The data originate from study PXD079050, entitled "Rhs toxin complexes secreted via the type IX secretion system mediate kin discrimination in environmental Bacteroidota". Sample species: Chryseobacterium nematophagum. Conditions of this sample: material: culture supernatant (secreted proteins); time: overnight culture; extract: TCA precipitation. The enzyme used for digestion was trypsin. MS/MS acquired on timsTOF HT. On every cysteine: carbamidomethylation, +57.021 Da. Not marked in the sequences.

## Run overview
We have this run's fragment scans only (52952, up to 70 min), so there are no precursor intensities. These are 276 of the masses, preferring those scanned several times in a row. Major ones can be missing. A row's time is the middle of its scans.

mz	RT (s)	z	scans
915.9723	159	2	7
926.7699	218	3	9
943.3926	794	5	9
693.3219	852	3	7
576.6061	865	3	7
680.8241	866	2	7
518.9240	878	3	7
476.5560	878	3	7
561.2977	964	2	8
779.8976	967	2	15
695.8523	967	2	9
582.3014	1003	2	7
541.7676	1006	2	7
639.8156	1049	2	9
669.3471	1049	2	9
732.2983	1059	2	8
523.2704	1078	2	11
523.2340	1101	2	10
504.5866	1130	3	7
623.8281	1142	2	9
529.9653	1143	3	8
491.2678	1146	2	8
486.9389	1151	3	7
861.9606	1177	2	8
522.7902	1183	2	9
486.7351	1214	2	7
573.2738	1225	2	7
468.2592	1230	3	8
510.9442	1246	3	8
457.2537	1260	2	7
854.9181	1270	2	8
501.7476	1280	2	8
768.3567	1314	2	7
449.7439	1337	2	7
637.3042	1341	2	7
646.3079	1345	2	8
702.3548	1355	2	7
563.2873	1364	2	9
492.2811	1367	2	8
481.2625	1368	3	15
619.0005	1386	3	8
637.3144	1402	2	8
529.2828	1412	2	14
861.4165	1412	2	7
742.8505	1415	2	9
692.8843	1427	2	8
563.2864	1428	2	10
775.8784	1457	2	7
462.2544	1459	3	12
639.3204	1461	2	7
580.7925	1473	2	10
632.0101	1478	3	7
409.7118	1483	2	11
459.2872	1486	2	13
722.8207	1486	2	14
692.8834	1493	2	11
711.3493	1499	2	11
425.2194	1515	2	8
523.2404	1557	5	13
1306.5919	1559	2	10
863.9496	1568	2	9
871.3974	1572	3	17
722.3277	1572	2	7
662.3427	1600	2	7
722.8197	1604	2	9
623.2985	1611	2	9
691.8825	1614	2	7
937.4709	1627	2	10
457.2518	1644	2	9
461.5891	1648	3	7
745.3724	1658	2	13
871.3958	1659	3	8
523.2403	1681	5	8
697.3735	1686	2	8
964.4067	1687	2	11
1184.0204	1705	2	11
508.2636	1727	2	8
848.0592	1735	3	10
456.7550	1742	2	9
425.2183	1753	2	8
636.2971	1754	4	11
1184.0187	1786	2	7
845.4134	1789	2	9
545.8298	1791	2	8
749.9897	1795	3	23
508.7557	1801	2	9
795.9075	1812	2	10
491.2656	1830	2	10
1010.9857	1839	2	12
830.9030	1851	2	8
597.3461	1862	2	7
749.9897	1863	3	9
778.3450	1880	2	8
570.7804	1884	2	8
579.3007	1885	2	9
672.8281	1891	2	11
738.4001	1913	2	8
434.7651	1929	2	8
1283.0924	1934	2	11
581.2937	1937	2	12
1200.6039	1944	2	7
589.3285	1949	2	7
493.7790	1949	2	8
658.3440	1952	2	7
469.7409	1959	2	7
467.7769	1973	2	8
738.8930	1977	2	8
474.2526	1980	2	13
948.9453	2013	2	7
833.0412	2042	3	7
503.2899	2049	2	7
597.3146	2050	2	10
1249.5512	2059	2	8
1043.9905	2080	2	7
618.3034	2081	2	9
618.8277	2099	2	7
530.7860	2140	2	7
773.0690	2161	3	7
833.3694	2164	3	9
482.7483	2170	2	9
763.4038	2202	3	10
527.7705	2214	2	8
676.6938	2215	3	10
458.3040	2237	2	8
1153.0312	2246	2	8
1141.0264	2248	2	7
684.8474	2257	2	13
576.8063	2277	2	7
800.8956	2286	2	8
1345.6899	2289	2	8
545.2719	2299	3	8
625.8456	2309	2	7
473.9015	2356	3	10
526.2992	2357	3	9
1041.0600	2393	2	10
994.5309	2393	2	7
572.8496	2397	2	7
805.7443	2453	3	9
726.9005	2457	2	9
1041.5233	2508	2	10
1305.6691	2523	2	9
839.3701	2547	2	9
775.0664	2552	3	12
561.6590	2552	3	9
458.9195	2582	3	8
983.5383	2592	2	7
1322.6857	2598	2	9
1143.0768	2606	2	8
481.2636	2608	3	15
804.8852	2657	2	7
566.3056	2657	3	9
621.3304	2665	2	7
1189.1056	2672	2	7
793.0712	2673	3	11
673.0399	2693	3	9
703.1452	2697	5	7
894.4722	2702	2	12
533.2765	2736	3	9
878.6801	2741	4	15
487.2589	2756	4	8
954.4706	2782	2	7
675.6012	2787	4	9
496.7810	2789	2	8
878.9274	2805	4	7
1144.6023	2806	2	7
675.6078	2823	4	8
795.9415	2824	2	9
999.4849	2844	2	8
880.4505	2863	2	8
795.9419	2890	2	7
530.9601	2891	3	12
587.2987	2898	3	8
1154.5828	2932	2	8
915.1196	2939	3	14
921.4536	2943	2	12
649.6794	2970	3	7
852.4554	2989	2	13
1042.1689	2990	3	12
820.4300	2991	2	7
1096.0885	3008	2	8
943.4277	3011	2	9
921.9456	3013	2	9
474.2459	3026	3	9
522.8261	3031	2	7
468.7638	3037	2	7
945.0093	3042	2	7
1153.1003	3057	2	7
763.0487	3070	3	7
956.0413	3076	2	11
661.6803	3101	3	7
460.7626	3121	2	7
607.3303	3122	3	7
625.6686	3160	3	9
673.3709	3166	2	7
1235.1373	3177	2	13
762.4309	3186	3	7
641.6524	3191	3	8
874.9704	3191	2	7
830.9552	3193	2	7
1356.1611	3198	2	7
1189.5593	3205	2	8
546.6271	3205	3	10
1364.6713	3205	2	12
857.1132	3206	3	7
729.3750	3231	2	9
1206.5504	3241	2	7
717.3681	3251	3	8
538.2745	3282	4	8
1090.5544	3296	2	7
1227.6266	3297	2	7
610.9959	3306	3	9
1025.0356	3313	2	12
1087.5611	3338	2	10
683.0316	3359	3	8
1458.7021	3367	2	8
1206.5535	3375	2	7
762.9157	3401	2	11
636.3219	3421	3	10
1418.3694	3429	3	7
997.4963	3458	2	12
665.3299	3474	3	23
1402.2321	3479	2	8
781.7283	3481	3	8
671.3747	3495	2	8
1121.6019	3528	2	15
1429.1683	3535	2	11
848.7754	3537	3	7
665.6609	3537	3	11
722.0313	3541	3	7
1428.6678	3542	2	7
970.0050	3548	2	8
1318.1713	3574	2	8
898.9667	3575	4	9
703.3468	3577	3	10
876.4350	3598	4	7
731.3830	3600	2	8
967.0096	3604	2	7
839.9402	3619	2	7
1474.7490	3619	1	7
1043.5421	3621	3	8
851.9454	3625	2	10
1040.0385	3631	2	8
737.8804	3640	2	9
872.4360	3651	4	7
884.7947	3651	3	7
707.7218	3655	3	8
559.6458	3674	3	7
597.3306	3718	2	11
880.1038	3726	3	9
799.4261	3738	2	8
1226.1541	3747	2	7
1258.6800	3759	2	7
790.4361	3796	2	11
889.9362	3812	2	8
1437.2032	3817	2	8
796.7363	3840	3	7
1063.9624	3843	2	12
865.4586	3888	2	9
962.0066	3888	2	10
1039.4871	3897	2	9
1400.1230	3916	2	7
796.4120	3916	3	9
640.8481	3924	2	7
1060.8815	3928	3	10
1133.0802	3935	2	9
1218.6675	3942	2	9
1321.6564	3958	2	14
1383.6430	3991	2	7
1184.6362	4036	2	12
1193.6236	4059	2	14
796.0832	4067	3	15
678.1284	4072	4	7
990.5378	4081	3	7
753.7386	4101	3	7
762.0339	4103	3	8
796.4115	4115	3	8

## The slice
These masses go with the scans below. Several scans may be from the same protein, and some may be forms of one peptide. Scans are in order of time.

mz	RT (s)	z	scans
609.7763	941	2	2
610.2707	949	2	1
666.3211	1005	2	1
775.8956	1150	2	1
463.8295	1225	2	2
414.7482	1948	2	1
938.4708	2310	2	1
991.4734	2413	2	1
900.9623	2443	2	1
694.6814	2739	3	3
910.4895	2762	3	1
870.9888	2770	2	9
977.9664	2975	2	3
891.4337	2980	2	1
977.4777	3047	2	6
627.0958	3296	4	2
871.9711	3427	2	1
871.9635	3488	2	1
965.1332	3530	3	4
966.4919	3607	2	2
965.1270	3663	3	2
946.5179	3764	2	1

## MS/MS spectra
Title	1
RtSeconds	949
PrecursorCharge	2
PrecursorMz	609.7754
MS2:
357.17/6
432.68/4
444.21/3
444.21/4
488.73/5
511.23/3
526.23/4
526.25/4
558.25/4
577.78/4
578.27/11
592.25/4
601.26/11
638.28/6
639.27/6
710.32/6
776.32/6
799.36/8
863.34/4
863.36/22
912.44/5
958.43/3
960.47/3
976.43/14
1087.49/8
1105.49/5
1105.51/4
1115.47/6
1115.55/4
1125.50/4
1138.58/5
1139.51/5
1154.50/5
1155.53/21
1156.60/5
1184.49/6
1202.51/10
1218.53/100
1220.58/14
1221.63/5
Rank 1: NELSHQSM[Oxidation]EK
Match confidence: very likely
Matched peaks: 638.28: y5, 357.17: b3, 444.21: b4, 958.43: y8-NH3, 1087.49: y9-NH3, 601.26: parent-NH3(2+)

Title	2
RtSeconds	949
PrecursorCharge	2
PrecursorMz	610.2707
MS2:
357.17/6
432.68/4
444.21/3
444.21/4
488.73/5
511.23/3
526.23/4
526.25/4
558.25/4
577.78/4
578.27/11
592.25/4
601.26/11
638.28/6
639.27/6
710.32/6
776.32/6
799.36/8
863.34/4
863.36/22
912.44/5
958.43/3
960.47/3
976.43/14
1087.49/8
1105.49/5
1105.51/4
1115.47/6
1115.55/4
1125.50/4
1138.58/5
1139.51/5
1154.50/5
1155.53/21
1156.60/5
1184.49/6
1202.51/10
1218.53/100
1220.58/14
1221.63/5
Against scan 1, this peptide measures about 0.99 Da heavier. Shared peaks include scan 1's b3 and b4. Shifted by that mass: scan 1's y5 to 639.27.
Rank 1: NELSHQ[Deamidated]SM[Oxidation]EK
Match confidence: near certain
Matched peaks: 639.27: y5, 776.32: y6, 863.36: y7, 976.43: y8, 488.73: y8(2+), 1105.49: y9, 357.17: b3, 444.21: b4, 710.32: b6, 799.36: y7-CH4SO, 912.44: y8-CH4SO, 958.43: y8-H2O, 1087.49: y9-H2O, 578.27: parent-CH4SO(2+), 601.26: parent-H2O(2+)

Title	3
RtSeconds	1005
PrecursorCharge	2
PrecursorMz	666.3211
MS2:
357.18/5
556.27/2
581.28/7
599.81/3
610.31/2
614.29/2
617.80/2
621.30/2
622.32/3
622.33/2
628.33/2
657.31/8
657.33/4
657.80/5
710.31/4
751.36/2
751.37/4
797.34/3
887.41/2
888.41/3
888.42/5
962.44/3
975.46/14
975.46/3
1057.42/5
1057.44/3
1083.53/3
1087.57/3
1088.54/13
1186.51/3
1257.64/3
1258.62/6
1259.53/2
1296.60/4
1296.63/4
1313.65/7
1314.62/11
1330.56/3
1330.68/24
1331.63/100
Against scan 2, the neutral mass is about 112.10 Da heavier. The peaks in common include that scan's b3 and b6. Moved by the same mass: that scan's y5 to 751.37 (y6 here), y6 to 888.42 (y7 here), y7 to 975.46 (y8 here), y8 to 1088.54 (y9 here).
Rank 1: NELSHQ[Deamidated]SMEKK
Match confidence: near certain
Matched peaks: 622.32: y5, 751.37: y6, 888.42: y7, 975.46: y8, 1088.54: y9, 357.18: b3, 710.31: b6, 797.34: b7, 1057.42: b9, 657.31: parent-H2O(2+), 657.80: parent-NH3(2+), 1331.63: parent

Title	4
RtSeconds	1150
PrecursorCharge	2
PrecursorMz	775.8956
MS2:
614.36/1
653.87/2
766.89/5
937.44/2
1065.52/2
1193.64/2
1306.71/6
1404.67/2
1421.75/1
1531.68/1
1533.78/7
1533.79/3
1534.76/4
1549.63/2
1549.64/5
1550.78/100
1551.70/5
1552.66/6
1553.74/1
Rank 1: EDLKKDNTNQFAK
Match confidence: very likely
Matched peaks: 937.44: y8, 1065.52: y9, 1193.64: y10, 1306.71: y11, 653.87: y11(2+), 1421.75: y12, 614.36: b5, 1404.67: b12, 766.89: parent-H2O(2+), 1550.78: parent

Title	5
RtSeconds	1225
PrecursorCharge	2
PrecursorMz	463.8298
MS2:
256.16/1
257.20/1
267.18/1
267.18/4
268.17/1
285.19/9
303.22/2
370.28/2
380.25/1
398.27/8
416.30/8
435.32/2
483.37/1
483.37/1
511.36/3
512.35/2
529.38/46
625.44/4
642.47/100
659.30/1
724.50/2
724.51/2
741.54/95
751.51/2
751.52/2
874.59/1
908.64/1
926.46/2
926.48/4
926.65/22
Rank 1: GKVIIIKR
Match confidence: near certain
Matched peaks: 303.22: y2, 416.30: y3, 529.38: y4, 642.47: y5, 741.54: y6, 435.32: y7(2+), 285.19: b3, 398.27: b4, 511.36: b5, 512.35: y4-NH3, 625.44: y5-NH3, 724.50: y6-NH3, 267.18: b3-H2O, 268.17: b3-NH3, 257.20: a3, 370.28: a4, 483.37: a5, 926.65: parent

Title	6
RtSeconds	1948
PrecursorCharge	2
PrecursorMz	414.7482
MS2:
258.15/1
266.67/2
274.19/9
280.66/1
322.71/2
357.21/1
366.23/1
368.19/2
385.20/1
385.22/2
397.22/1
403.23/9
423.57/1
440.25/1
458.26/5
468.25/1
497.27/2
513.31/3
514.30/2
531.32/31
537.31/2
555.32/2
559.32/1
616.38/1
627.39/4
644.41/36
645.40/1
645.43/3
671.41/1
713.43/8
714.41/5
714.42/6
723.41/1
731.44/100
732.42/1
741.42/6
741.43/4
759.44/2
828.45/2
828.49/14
Rank 1: PSIKEVR
Match confidence: near certain
Matched peaks: 274.19: y2, 403.23: y3, 531.32: y4, 644.41: y5, 322.71: y5(2+), 731.44: y6, 366.23: y6(2+), 555.32: b5, 385.22: y3-H2O, 513.31: y4-H2O, 514.30: y4-NH3, 627.39: y5-NH3, 713.43: y6-H2O, 714.42: y6-NH3, 357.21: y6-H2O(2+), 537.31: b5-H2O, 828.49: parent, 458.26: internal-SIKE

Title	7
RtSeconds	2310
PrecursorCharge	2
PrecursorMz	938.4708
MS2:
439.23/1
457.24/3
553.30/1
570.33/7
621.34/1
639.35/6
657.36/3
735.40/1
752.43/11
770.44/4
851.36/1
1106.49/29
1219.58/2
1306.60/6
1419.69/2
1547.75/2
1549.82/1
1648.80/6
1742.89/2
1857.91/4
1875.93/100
Rank 1: NITQISIPGTHDSGALHD
Match confidence: very likely
Matched peaks: 851.36: y8, 1106.49: y11, 1219.58: y12, 1306.60: y13, 1419.69: y14, 1547.75: y15, 1648.80: y16, 457.24: b4, 570.33: b5, 657.36: b6, 770.44: b7, 1742.89: b17, 439.23: b4-H2O, 553.30: b5-NH3, 639.35: b6-H2O, 752.43: b7-H2O, 1875.93: parent

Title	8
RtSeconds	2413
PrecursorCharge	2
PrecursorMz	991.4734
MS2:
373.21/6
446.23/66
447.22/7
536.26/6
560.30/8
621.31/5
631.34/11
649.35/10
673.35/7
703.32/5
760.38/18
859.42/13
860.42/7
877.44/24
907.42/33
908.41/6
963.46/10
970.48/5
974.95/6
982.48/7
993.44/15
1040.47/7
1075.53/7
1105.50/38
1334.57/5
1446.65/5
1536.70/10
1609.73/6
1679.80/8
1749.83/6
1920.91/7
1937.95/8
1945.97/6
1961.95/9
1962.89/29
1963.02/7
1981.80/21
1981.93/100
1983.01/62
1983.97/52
Rank 1: no reliable match

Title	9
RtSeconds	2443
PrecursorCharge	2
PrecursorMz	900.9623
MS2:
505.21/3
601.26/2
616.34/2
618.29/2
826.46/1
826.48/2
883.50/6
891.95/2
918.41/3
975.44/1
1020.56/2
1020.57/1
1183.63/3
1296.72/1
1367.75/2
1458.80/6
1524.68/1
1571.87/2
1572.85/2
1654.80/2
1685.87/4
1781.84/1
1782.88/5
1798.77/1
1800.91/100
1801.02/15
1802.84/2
Rank 1: DNGFAIYHGPINQNLK
Match confidence: near certain
Matched peaks: 616.34: y5, 826.48: y7, 883.50: y8, 1020.56: y9, 1183.63: y10, 1296.72: y11, 1367.75: y12, 1685.87: y15, 505.21: b5, 618.29: b6, 918.41: b8, 975.44: b9, 1654.80: b15, 601.26: b6-NH3, 1524.68: b14-NH3, 891.95: parent-H2O(2+), 1800.91: parent

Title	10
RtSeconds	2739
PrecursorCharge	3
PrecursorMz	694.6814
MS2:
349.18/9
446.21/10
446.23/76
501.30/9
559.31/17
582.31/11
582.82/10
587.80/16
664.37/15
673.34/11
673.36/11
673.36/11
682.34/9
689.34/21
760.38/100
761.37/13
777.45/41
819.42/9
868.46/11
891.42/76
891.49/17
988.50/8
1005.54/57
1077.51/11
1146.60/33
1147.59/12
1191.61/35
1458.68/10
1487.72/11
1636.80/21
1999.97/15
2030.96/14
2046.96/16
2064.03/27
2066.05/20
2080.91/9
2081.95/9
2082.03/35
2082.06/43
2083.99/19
Rank 1: KATSIYLNNWMSNIPDSK
Match confidence: near certain
Matched peaks: 349.18: y3, 446.23: y4, 559.31: y5, 673.36: y6, 760.38: y7, 891.42: y8, 446.21: y8(2+), 1077.51: y9, 501.30: b5, 664.37: b6, 777.45: b7, 891.49: b8, 1005.54: b9, 1191.61: b10, 1636.80: b14, 988.50: b9-NH3, 587.80: b10-NH3(2+), 2082.03: parent

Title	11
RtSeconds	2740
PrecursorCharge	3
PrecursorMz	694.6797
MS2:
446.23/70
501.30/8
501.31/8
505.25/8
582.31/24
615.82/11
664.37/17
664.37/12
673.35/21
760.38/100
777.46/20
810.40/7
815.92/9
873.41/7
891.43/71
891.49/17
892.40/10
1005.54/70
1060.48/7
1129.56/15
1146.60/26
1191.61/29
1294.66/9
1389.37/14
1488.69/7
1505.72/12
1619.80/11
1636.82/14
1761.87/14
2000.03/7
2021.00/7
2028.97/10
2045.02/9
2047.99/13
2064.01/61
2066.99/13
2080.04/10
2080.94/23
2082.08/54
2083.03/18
The same precursor as scan 10 and at about the same time. Recurring here: scan 10's b8, b9, b10, b14, y4, y6, y7 and y8.
Rank 1: KATSIYLNNWMSNIPDSK
Match confidence: near certain
Matched peaks: 446.23: y4, 673.35: y6, 760.38: y7, 891.43: y8, 501.30: b5, 664.37: b6, 777.46: b7, 891.49: b8, 1005.54: b9, 1191.61: b10, 1636.82: b14, 873.41: y8-H2O, 1060.48: y9-NH3, 1505.72: b13-H2O, 1619.80: b14-NH3, 810.40: b14-NH3(2+)

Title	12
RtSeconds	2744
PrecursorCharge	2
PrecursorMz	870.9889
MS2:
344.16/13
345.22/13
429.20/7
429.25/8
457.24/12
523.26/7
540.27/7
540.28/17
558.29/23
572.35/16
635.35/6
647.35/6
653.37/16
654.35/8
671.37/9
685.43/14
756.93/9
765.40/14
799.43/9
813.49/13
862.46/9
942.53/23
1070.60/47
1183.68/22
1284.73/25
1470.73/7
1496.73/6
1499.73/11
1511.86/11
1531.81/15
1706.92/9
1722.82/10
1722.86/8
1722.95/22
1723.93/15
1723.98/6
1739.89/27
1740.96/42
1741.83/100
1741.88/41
Rank 1: TQNLTIQEQLNIGIR
Match confidence: near certain
Matched peaks: 345.22: y3, 572.35: y5, 685.43: y6, 813.49: y7, 942.53: y8, 1070.60: y9, 1183.68: y10, 1284.73: y11, 1511.86: y13, 344.16: b3, 457.24: b4, 558.29: b5, 671.37: b6, 799.43: b7, 540.28: b5-H2O, 653.37: b6-H2O, 654.35: b6-NH3, 429.25: a4, 862.46: parent-NH3(2+), 1740.96: parent

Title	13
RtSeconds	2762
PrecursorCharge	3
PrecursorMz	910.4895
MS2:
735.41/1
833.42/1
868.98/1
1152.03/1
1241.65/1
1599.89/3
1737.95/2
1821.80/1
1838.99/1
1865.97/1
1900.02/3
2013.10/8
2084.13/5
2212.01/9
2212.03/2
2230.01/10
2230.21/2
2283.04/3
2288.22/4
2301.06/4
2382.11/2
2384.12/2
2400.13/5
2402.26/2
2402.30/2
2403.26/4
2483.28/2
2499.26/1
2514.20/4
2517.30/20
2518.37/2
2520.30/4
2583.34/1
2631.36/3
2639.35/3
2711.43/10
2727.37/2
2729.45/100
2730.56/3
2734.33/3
Rank 1: VIDNGFAIYHGPINQNLKFENVVK
Match confidence: very likely
Matched peaks: 735.41: y6, 1599.89: y14, 868.98: y15(2+), 1900.02: y16, 2013.10: y17, 2084.13: y18, 2288.22: y20, 2402.26: y21, 2517.30: y22, 2583.34: b23, 2729.45: parent, 2403.26: y21 iso1

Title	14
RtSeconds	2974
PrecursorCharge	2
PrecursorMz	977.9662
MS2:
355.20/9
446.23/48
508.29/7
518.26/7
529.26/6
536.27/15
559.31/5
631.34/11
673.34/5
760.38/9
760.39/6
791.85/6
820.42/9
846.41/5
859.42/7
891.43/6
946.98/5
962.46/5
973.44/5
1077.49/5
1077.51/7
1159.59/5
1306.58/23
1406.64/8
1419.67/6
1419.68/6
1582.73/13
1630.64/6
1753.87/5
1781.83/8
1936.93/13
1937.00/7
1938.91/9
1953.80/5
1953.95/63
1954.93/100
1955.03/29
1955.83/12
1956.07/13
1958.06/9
Relative to scan 11, the neutral mass is about 127.10 Da lighter. Shared peaks include that scan's y4, y6, y7 and y8.
Rank 1: ATSIYLNN[Deamidated]WMSNIPDSK
Match confidence: toss-up
Other contenders: ATSIYLN[Deamidated]NWMSNIPDSK - toss-up
Too few site-determining ions to place the modification firmly.
Matched peaks (top candidate): 446.23: y4, 559.31: y5, 673.34: y6, 760.39: y7, 891.43: y8, 1077.51: y9, 1306.58: y11, 1419.67: y12, 1582.73: y13, 791.85: y13(2+), 536.27: b5, 355.20: b4-H2O, 518.26: b5-H2O, 631.34: b6-H2O, 1954.93: parent

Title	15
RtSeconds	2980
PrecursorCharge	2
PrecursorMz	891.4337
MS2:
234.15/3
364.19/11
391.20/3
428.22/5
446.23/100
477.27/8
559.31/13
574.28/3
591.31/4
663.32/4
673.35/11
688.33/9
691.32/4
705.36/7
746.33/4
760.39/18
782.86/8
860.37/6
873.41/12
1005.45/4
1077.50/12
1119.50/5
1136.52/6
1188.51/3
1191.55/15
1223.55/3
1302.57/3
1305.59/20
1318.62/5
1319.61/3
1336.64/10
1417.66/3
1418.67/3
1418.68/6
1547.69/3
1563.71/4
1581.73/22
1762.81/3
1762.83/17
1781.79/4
Relative to scan 11, the neutral mass is about 300.16 Da lighter. Shared peaks include that scan's y4, y6 and y7. Shifted by that mass: scan 11's b8 to 591.31 (b5 here), b14 to 1336.64 (b11 here).
Rank 1: SIYLNNWMSNIPDSK
Match confidence: near certain
Matched peaks: 234.15: y2, 446.23: y4, 559.31: y5, 673.35: y6, 760.39: y7, 1077.50: y9, 1191.55: y10, 1305.59: y11, 1418.68: y12, 1581.73: y13, 364.19: b3, 477.27: b4, 591.31: b5, 705.36: b6, 1223.55: b10, 1336.64: b11, 428.22: y4-H2O, 782.86: y13-NH3(2+), 574.28: b5-NH3, 688.33: b6-NH3, 1005.45: b8-NH3, 1318.62: b11-H2O, 1319.61: b11-NH3

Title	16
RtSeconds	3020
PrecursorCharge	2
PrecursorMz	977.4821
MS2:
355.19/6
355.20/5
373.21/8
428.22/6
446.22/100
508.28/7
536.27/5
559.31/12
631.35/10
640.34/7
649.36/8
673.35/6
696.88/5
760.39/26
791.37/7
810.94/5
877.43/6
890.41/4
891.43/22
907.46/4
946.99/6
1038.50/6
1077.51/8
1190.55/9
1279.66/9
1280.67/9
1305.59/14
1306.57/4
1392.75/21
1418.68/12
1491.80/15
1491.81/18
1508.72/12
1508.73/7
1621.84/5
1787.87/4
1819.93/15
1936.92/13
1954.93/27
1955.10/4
Against scan 11, this peptide measures about 128.07 Da lighter. The peaks in common include scan 11's y4, y6, y7 and y8.
Rank 1: ATSIYLNNWMSNIPDSK
Match confidence: near certain
Matched peaks: 446.22: y4, 559.31: y5, 673.35: y6, 760.39: y7, 891.43: y8, 1077.51: y9, 1305.59: y11, 1418.68: y12, 791.37: y13(2+), 373.21: b4, 536.27: b5, 649.36: b6, 1508.72: b13, 428.22: y4-H2O, 355.19: b4-H2O, 631.35: b6-H2O, 508.28: a5

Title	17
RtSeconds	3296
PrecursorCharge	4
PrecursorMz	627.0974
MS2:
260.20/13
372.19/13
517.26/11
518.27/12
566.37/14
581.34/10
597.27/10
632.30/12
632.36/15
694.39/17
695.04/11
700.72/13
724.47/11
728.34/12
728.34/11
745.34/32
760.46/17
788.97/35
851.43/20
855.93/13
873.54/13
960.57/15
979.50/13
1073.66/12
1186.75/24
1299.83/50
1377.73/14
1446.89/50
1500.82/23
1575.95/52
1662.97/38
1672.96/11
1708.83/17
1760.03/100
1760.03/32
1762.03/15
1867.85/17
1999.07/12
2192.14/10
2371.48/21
Rank 1: EFLQNNPSEFILLSIKKEDLK
Match confidence: near certain
Matched peaks: 260.20: y2, 632.36: y5, 760.46: y6, 873.54: y7, 960.57: y8, 1073.66: y9, 1186.75: y10, 1299.83: y11, 1446.89: y12, 1575.95: y13, 1662.97: y14, 1760.03: y15, 518.27: b4, 632.30: b5, 372.19: b3-H2O, 728.34: b6-H2O

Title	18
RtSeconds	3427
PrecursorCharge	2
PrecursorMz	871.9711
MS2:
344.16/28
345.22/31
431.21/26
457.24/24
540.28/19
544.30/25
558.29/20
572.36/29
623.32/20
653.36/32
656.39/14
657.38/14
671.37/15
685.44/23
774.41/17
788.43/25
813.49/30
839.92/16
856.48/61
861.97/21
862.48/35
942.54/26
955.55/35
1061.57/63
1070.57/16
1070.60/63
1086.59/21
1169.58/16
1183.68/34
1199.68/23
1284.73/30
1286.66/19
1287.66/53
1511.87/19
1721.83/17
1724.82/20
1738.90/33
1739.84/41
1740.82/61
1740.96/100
Relative to scan 12, this peptide measures about 1.96 Da heavier. The peaks in common include scan 12's y3, y5, y6, y7, y8, y9, y10 and y11.
Rank 1: TQ[Deamidated]N[Deamidated]LTIQEQLNIGIR
Match confidence: likely
Other contenders: TQ[Deamidated]NLTIQEQLNIGIR via the M+1 peak - long shot; TQN[Deamidated]LTIQEQLNIGIR via the M+1 peak - long shot
The 1 Da shift has two readings: isotope or deamidation.
Matched peaks (top candidate): 345.22: y3, 572.36: y5, 685.44: y6, 813.49: y7, 942.54: y8, 1070.60: y9, 1183.68: y10, 1284.73: y11

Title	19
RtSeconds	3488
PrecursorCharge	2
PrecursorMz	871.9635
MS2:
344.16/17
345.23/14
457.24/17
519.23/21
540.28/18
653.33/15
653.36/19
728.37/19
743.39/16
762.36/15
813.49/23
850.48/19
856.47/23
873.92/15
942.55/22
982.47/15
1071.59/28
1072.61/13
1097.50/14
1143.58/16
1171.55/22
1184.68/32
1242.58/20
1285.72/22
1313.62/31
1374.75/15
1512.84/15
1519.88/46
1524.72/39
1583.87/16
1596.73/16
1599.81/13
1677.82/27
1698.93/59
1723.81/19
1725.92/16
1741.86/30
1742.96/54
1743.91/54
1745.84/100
Rank 1: TQNLTIQ[Deamidated]EQLNIGIR via the M+1 peak
Match confidence: very likely
Matched peaks: 345.23: y3, 813.49: y7, 942.55: y8, 1071.59: y9, 1184.68: y10, 1285.72: y11, 1512.84: y13, 344.16: b3, 457.24: b4, 540.28: b5-H2O, 653.36: b6-H2O

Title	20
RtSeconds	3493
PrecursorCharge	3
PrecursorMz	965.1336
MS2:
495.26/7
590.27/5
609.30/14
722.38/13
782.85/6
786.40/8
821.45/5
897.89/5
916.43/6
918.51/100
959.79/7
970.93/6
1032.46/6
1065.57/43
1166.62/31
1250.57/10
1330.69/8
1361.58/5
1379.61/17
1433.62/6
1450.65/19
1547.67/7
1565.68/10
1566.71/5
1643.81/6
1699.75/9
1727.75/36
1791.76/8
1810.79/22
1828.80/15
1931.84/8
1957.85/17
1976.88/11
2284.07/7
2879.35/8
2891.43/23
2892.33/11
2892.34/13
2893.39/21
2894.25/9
Rank 1: KNNGVCIMDFAEANYTFPVINSNFK
Match confidence: near certain
Matched peaks: 495.26: y4, 609.30: y5, 722.38: y6, 821.45: y7, 918.51: y8, 1065.57: y9, 1166.62: y10, 1643.81: y14, 786.40: b7, 1032.46: b9, 590.27: b10(2+), 1250.57: b11, 1379.61: b12, 1450.65: b13, 782.85: b14(2+), 1727.75: b15, 1828.80: b16, 1433.62: b13-NH3, 1547.67: b14-NH3, 1810.79: b16-H2O, 1957.85: b17-H2O, 1699.75: a15, 2893.39: parent

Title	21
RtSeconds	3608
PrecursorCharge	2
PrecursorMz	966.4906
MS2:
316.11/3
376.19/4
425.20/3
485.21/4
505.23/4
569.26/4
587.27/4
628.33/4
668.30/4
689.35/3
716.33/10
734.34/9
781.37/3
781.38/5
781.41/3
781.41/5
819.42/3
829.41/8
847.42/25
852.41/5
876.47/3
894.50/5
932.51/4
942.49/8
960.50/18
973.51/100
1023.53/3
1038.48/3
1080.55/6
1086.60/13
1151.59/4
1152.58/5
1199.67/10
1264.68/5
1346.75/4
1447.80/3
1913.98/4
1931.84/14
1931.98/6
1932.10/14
Rank 1: VFEEYLAGELGSLVYKD
Match confidence: near certain
Matched peaks: 425.20: y3, 781.41: y7, 894.50: y8, 1023.53: y9, 1080.55: y10, 1151.59: y11, 1264.68: y12, 376.19: b3, 505.23: b4, 668.30: b5, 781.37: b6, 852.41: b7, 1038.48: b9, 876.47: y8-H2O, 1931.98: parent

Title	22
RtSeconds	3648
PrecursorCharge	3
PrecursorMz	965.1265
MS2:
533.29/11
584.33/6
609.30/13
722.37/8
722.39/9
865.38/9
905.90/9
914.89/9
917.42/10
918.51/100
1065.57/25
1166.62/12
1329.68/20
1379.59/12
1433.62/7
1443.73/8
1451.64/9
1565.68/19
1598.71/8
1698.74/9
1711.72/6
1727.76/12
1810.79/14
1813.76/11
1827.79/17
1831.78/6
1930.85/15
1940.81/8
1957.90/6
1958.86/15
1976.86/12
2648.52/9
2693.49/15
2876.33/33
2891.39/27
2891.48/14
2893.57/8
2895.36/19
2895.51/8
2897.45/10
Same precursor as scan 20, but 3 min later. Shared peaks include that scan's b12, b15, y5, y6, y8, y9 and y10.
Rank 1: KNNGVCIMDFAEANYTFPVINSNFK
Match confidence: very likely
Matched peaks: 609.30: y5, 722.39: y6, 918.51: y8, 1065.57: y9, 533.29: y9(2+), 1166.62: y10, 1329.68: y11, 1443.73: y12, 722.37: y12(2+), 917.42: b8, 1379.59: b12, 1727.76: b15, 914.89: b16(2+), 1433.62: b13-NH3, 1810.79: b16-H2O, 905.90: b16-H2O(2+), 1958.86: b17-NH3

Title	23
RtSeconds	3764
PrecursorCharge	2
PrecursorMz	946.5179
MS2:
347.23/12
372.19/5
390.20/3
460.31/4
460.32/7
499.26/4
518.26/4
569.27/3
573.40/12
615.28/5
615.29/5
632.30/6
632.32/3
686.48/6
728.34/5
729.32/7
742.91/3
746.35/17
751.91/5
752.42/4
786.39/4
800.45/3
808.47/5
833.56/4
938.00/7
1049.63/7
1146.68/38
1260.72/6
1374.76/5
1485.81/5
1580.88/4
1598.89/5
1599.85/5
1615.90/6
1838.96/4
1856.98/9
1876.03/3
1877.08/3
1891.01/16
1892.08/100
Compared with scan 17, this peptide measures about 613.34 Da lighter. The peaks in common include scan 17's b5. Shifted by that mass: that scan's y8 to 347.23 (y3 here), y9 to 460.32 (y4 here), y10 to 573.40 (y5 here), y11 to 686.48 (y6 here), y12 to 833.56 (y7 here).
Rank 1: EFLQNNPSEFILLSIK
Match confidence: near certain
Matched peaks: 347.23: y3, 460.32: y4, 573.40: y5, 686.48: y6, 833.56: y7, 1049.63: y9, 1146.68: y10, 1260.72: y11, 1374.76: y12, 751.91: y13(2+), 1615.90: y14, 808.47: y14(2+), 390.20: b3, 518.26: b4, 632.30: b5, 746.35: b6, 1485.81: y13-NH3, 742.91: y13-H2O(2+), 1598.89: y14-NH3, 372.19: b3-H2O, 615.28: b5-NH3, 728.34: b6-H2O, 729.32: b6-NH3, 938.00: parent-NH3(2+)

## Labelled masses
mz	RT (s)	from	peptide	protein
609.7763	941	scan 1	NELSHQSM[Oxidation]EK	1-phosphatidylinositol phosphodiesterase (A0A3M7LGE2)
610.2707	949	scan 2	NELSHQ[Deamidated]SM[Oxidation]EK	1-phosphatidylinositol phosphodiesterase (A0A3M7LGE2)
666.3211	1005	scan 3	NELSHQ[Deamidated]SMEKK	1-phosphatidylinositol phosphodiesterase (A0A3M7LGE2)
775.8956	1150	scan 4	EDLKKDNTNQFAK	1-phosphatidylinositol phosphodiesterase (A0A3M7LGE2)
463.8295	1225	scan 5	GKVIIIKR	1-phosphatidylinositol phosphodiesterase (A0A3M7LGE2)
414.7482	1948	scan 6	PSIKEVR	1-phosphatidylinositol phosphodiesterase (A0A3M7LGE2)
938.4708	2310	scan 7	NITQISIPGTHDSGALHD	1-phosphatidylinositol phosphodiesterase (A0A3M7LGE2)
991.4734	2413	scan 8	unknown	-
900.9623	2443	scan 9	DNGFAIYHGPINQNLK	1-phosphatidylinositol phosphodiesterase (A0A3M7LGE2)
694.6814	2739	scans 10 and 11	KATSIYLNNWMSNIPDSK	1-phosphatidylinositol phosphodiesterase (A0A3M7LGE2)
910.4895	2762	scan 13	VIDNGFAIYHGPINQNLKFENVVK	1-phosphatidylinositol phosphodiesterase (A0A3M7LGE2)
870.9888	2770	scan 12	TQNLTIQEQLNIGIR	1-phosphatidylinositol phosphodiesterase (A0A3M7LGE2)
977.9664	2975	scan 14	ATSIYLNN[Deamidated]WMSNIPDSK (site uncertain)	1-phosphatidylinositol phosphodiesterase (A0A3M7LGE2)
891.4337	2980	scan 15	SIYLNNWMSNIPDSK	1-phosphatidylinositol phosphodiesterase (A0A3M7LGE2)
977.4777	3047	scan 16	ATSIYLNNWMSNIPDSK	1-phosphatidylinositol phosphodiesterase (A0A3M7LGE2)
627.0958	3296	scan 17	EFLQNNPSEFILLSIKKEDLK	1-phosphatidylinositol phosphodiesterase (A0A3M7LGE2)
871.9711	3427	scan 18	TQ[Deamidated]N[Deamidated]LTIQEQLNIGIR (uncertain)	1-phosphatidylinositol phosphodiesterase (A0A3M7LGE2)
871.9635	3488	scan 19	TQNLTIQ[Deamidated]EQLNIGIR via the M+1 peak	1-phosphatidylinositol phosphodiesterase (A0A3M7LGE2)
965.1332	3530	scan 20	KNNGVCIMDFAEANYTFPVINSNFK	1-phosphatidylinositol phosphodiesterase (A0A3M7LGE2)
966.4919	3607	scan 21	VFEEYLAGELGSLVYKD	1-phosphatidylinositol phosphodiesterase (A0A3M7LGE2)
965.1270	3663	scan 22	KNNGVCIMDFAEANYTFPVINSNFK	1-phosphatidylinositol phosphodiesterase (A0A3M7LGE2)
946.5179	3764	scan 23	EFLQNNPSEFILLSIK	1-phosphatidylinositol phosphodiesterase (A0A3M7LGE2)

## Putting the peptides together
- Scans 1, 2, 3, 4, 5, 6, 7, 9, 10, 11, 12, 13, 14, 15, 16, 17, 18, 19, 20, 21, 22 and 23: 16 peptides of 1-phosphatidylinositol phosphodiesterase (D1632_04085, A0A3M7LGE2). These scans cover residues 32-77, 88-102, 110-133, 137-183, 188-202 and 307-331 of its 331 residues.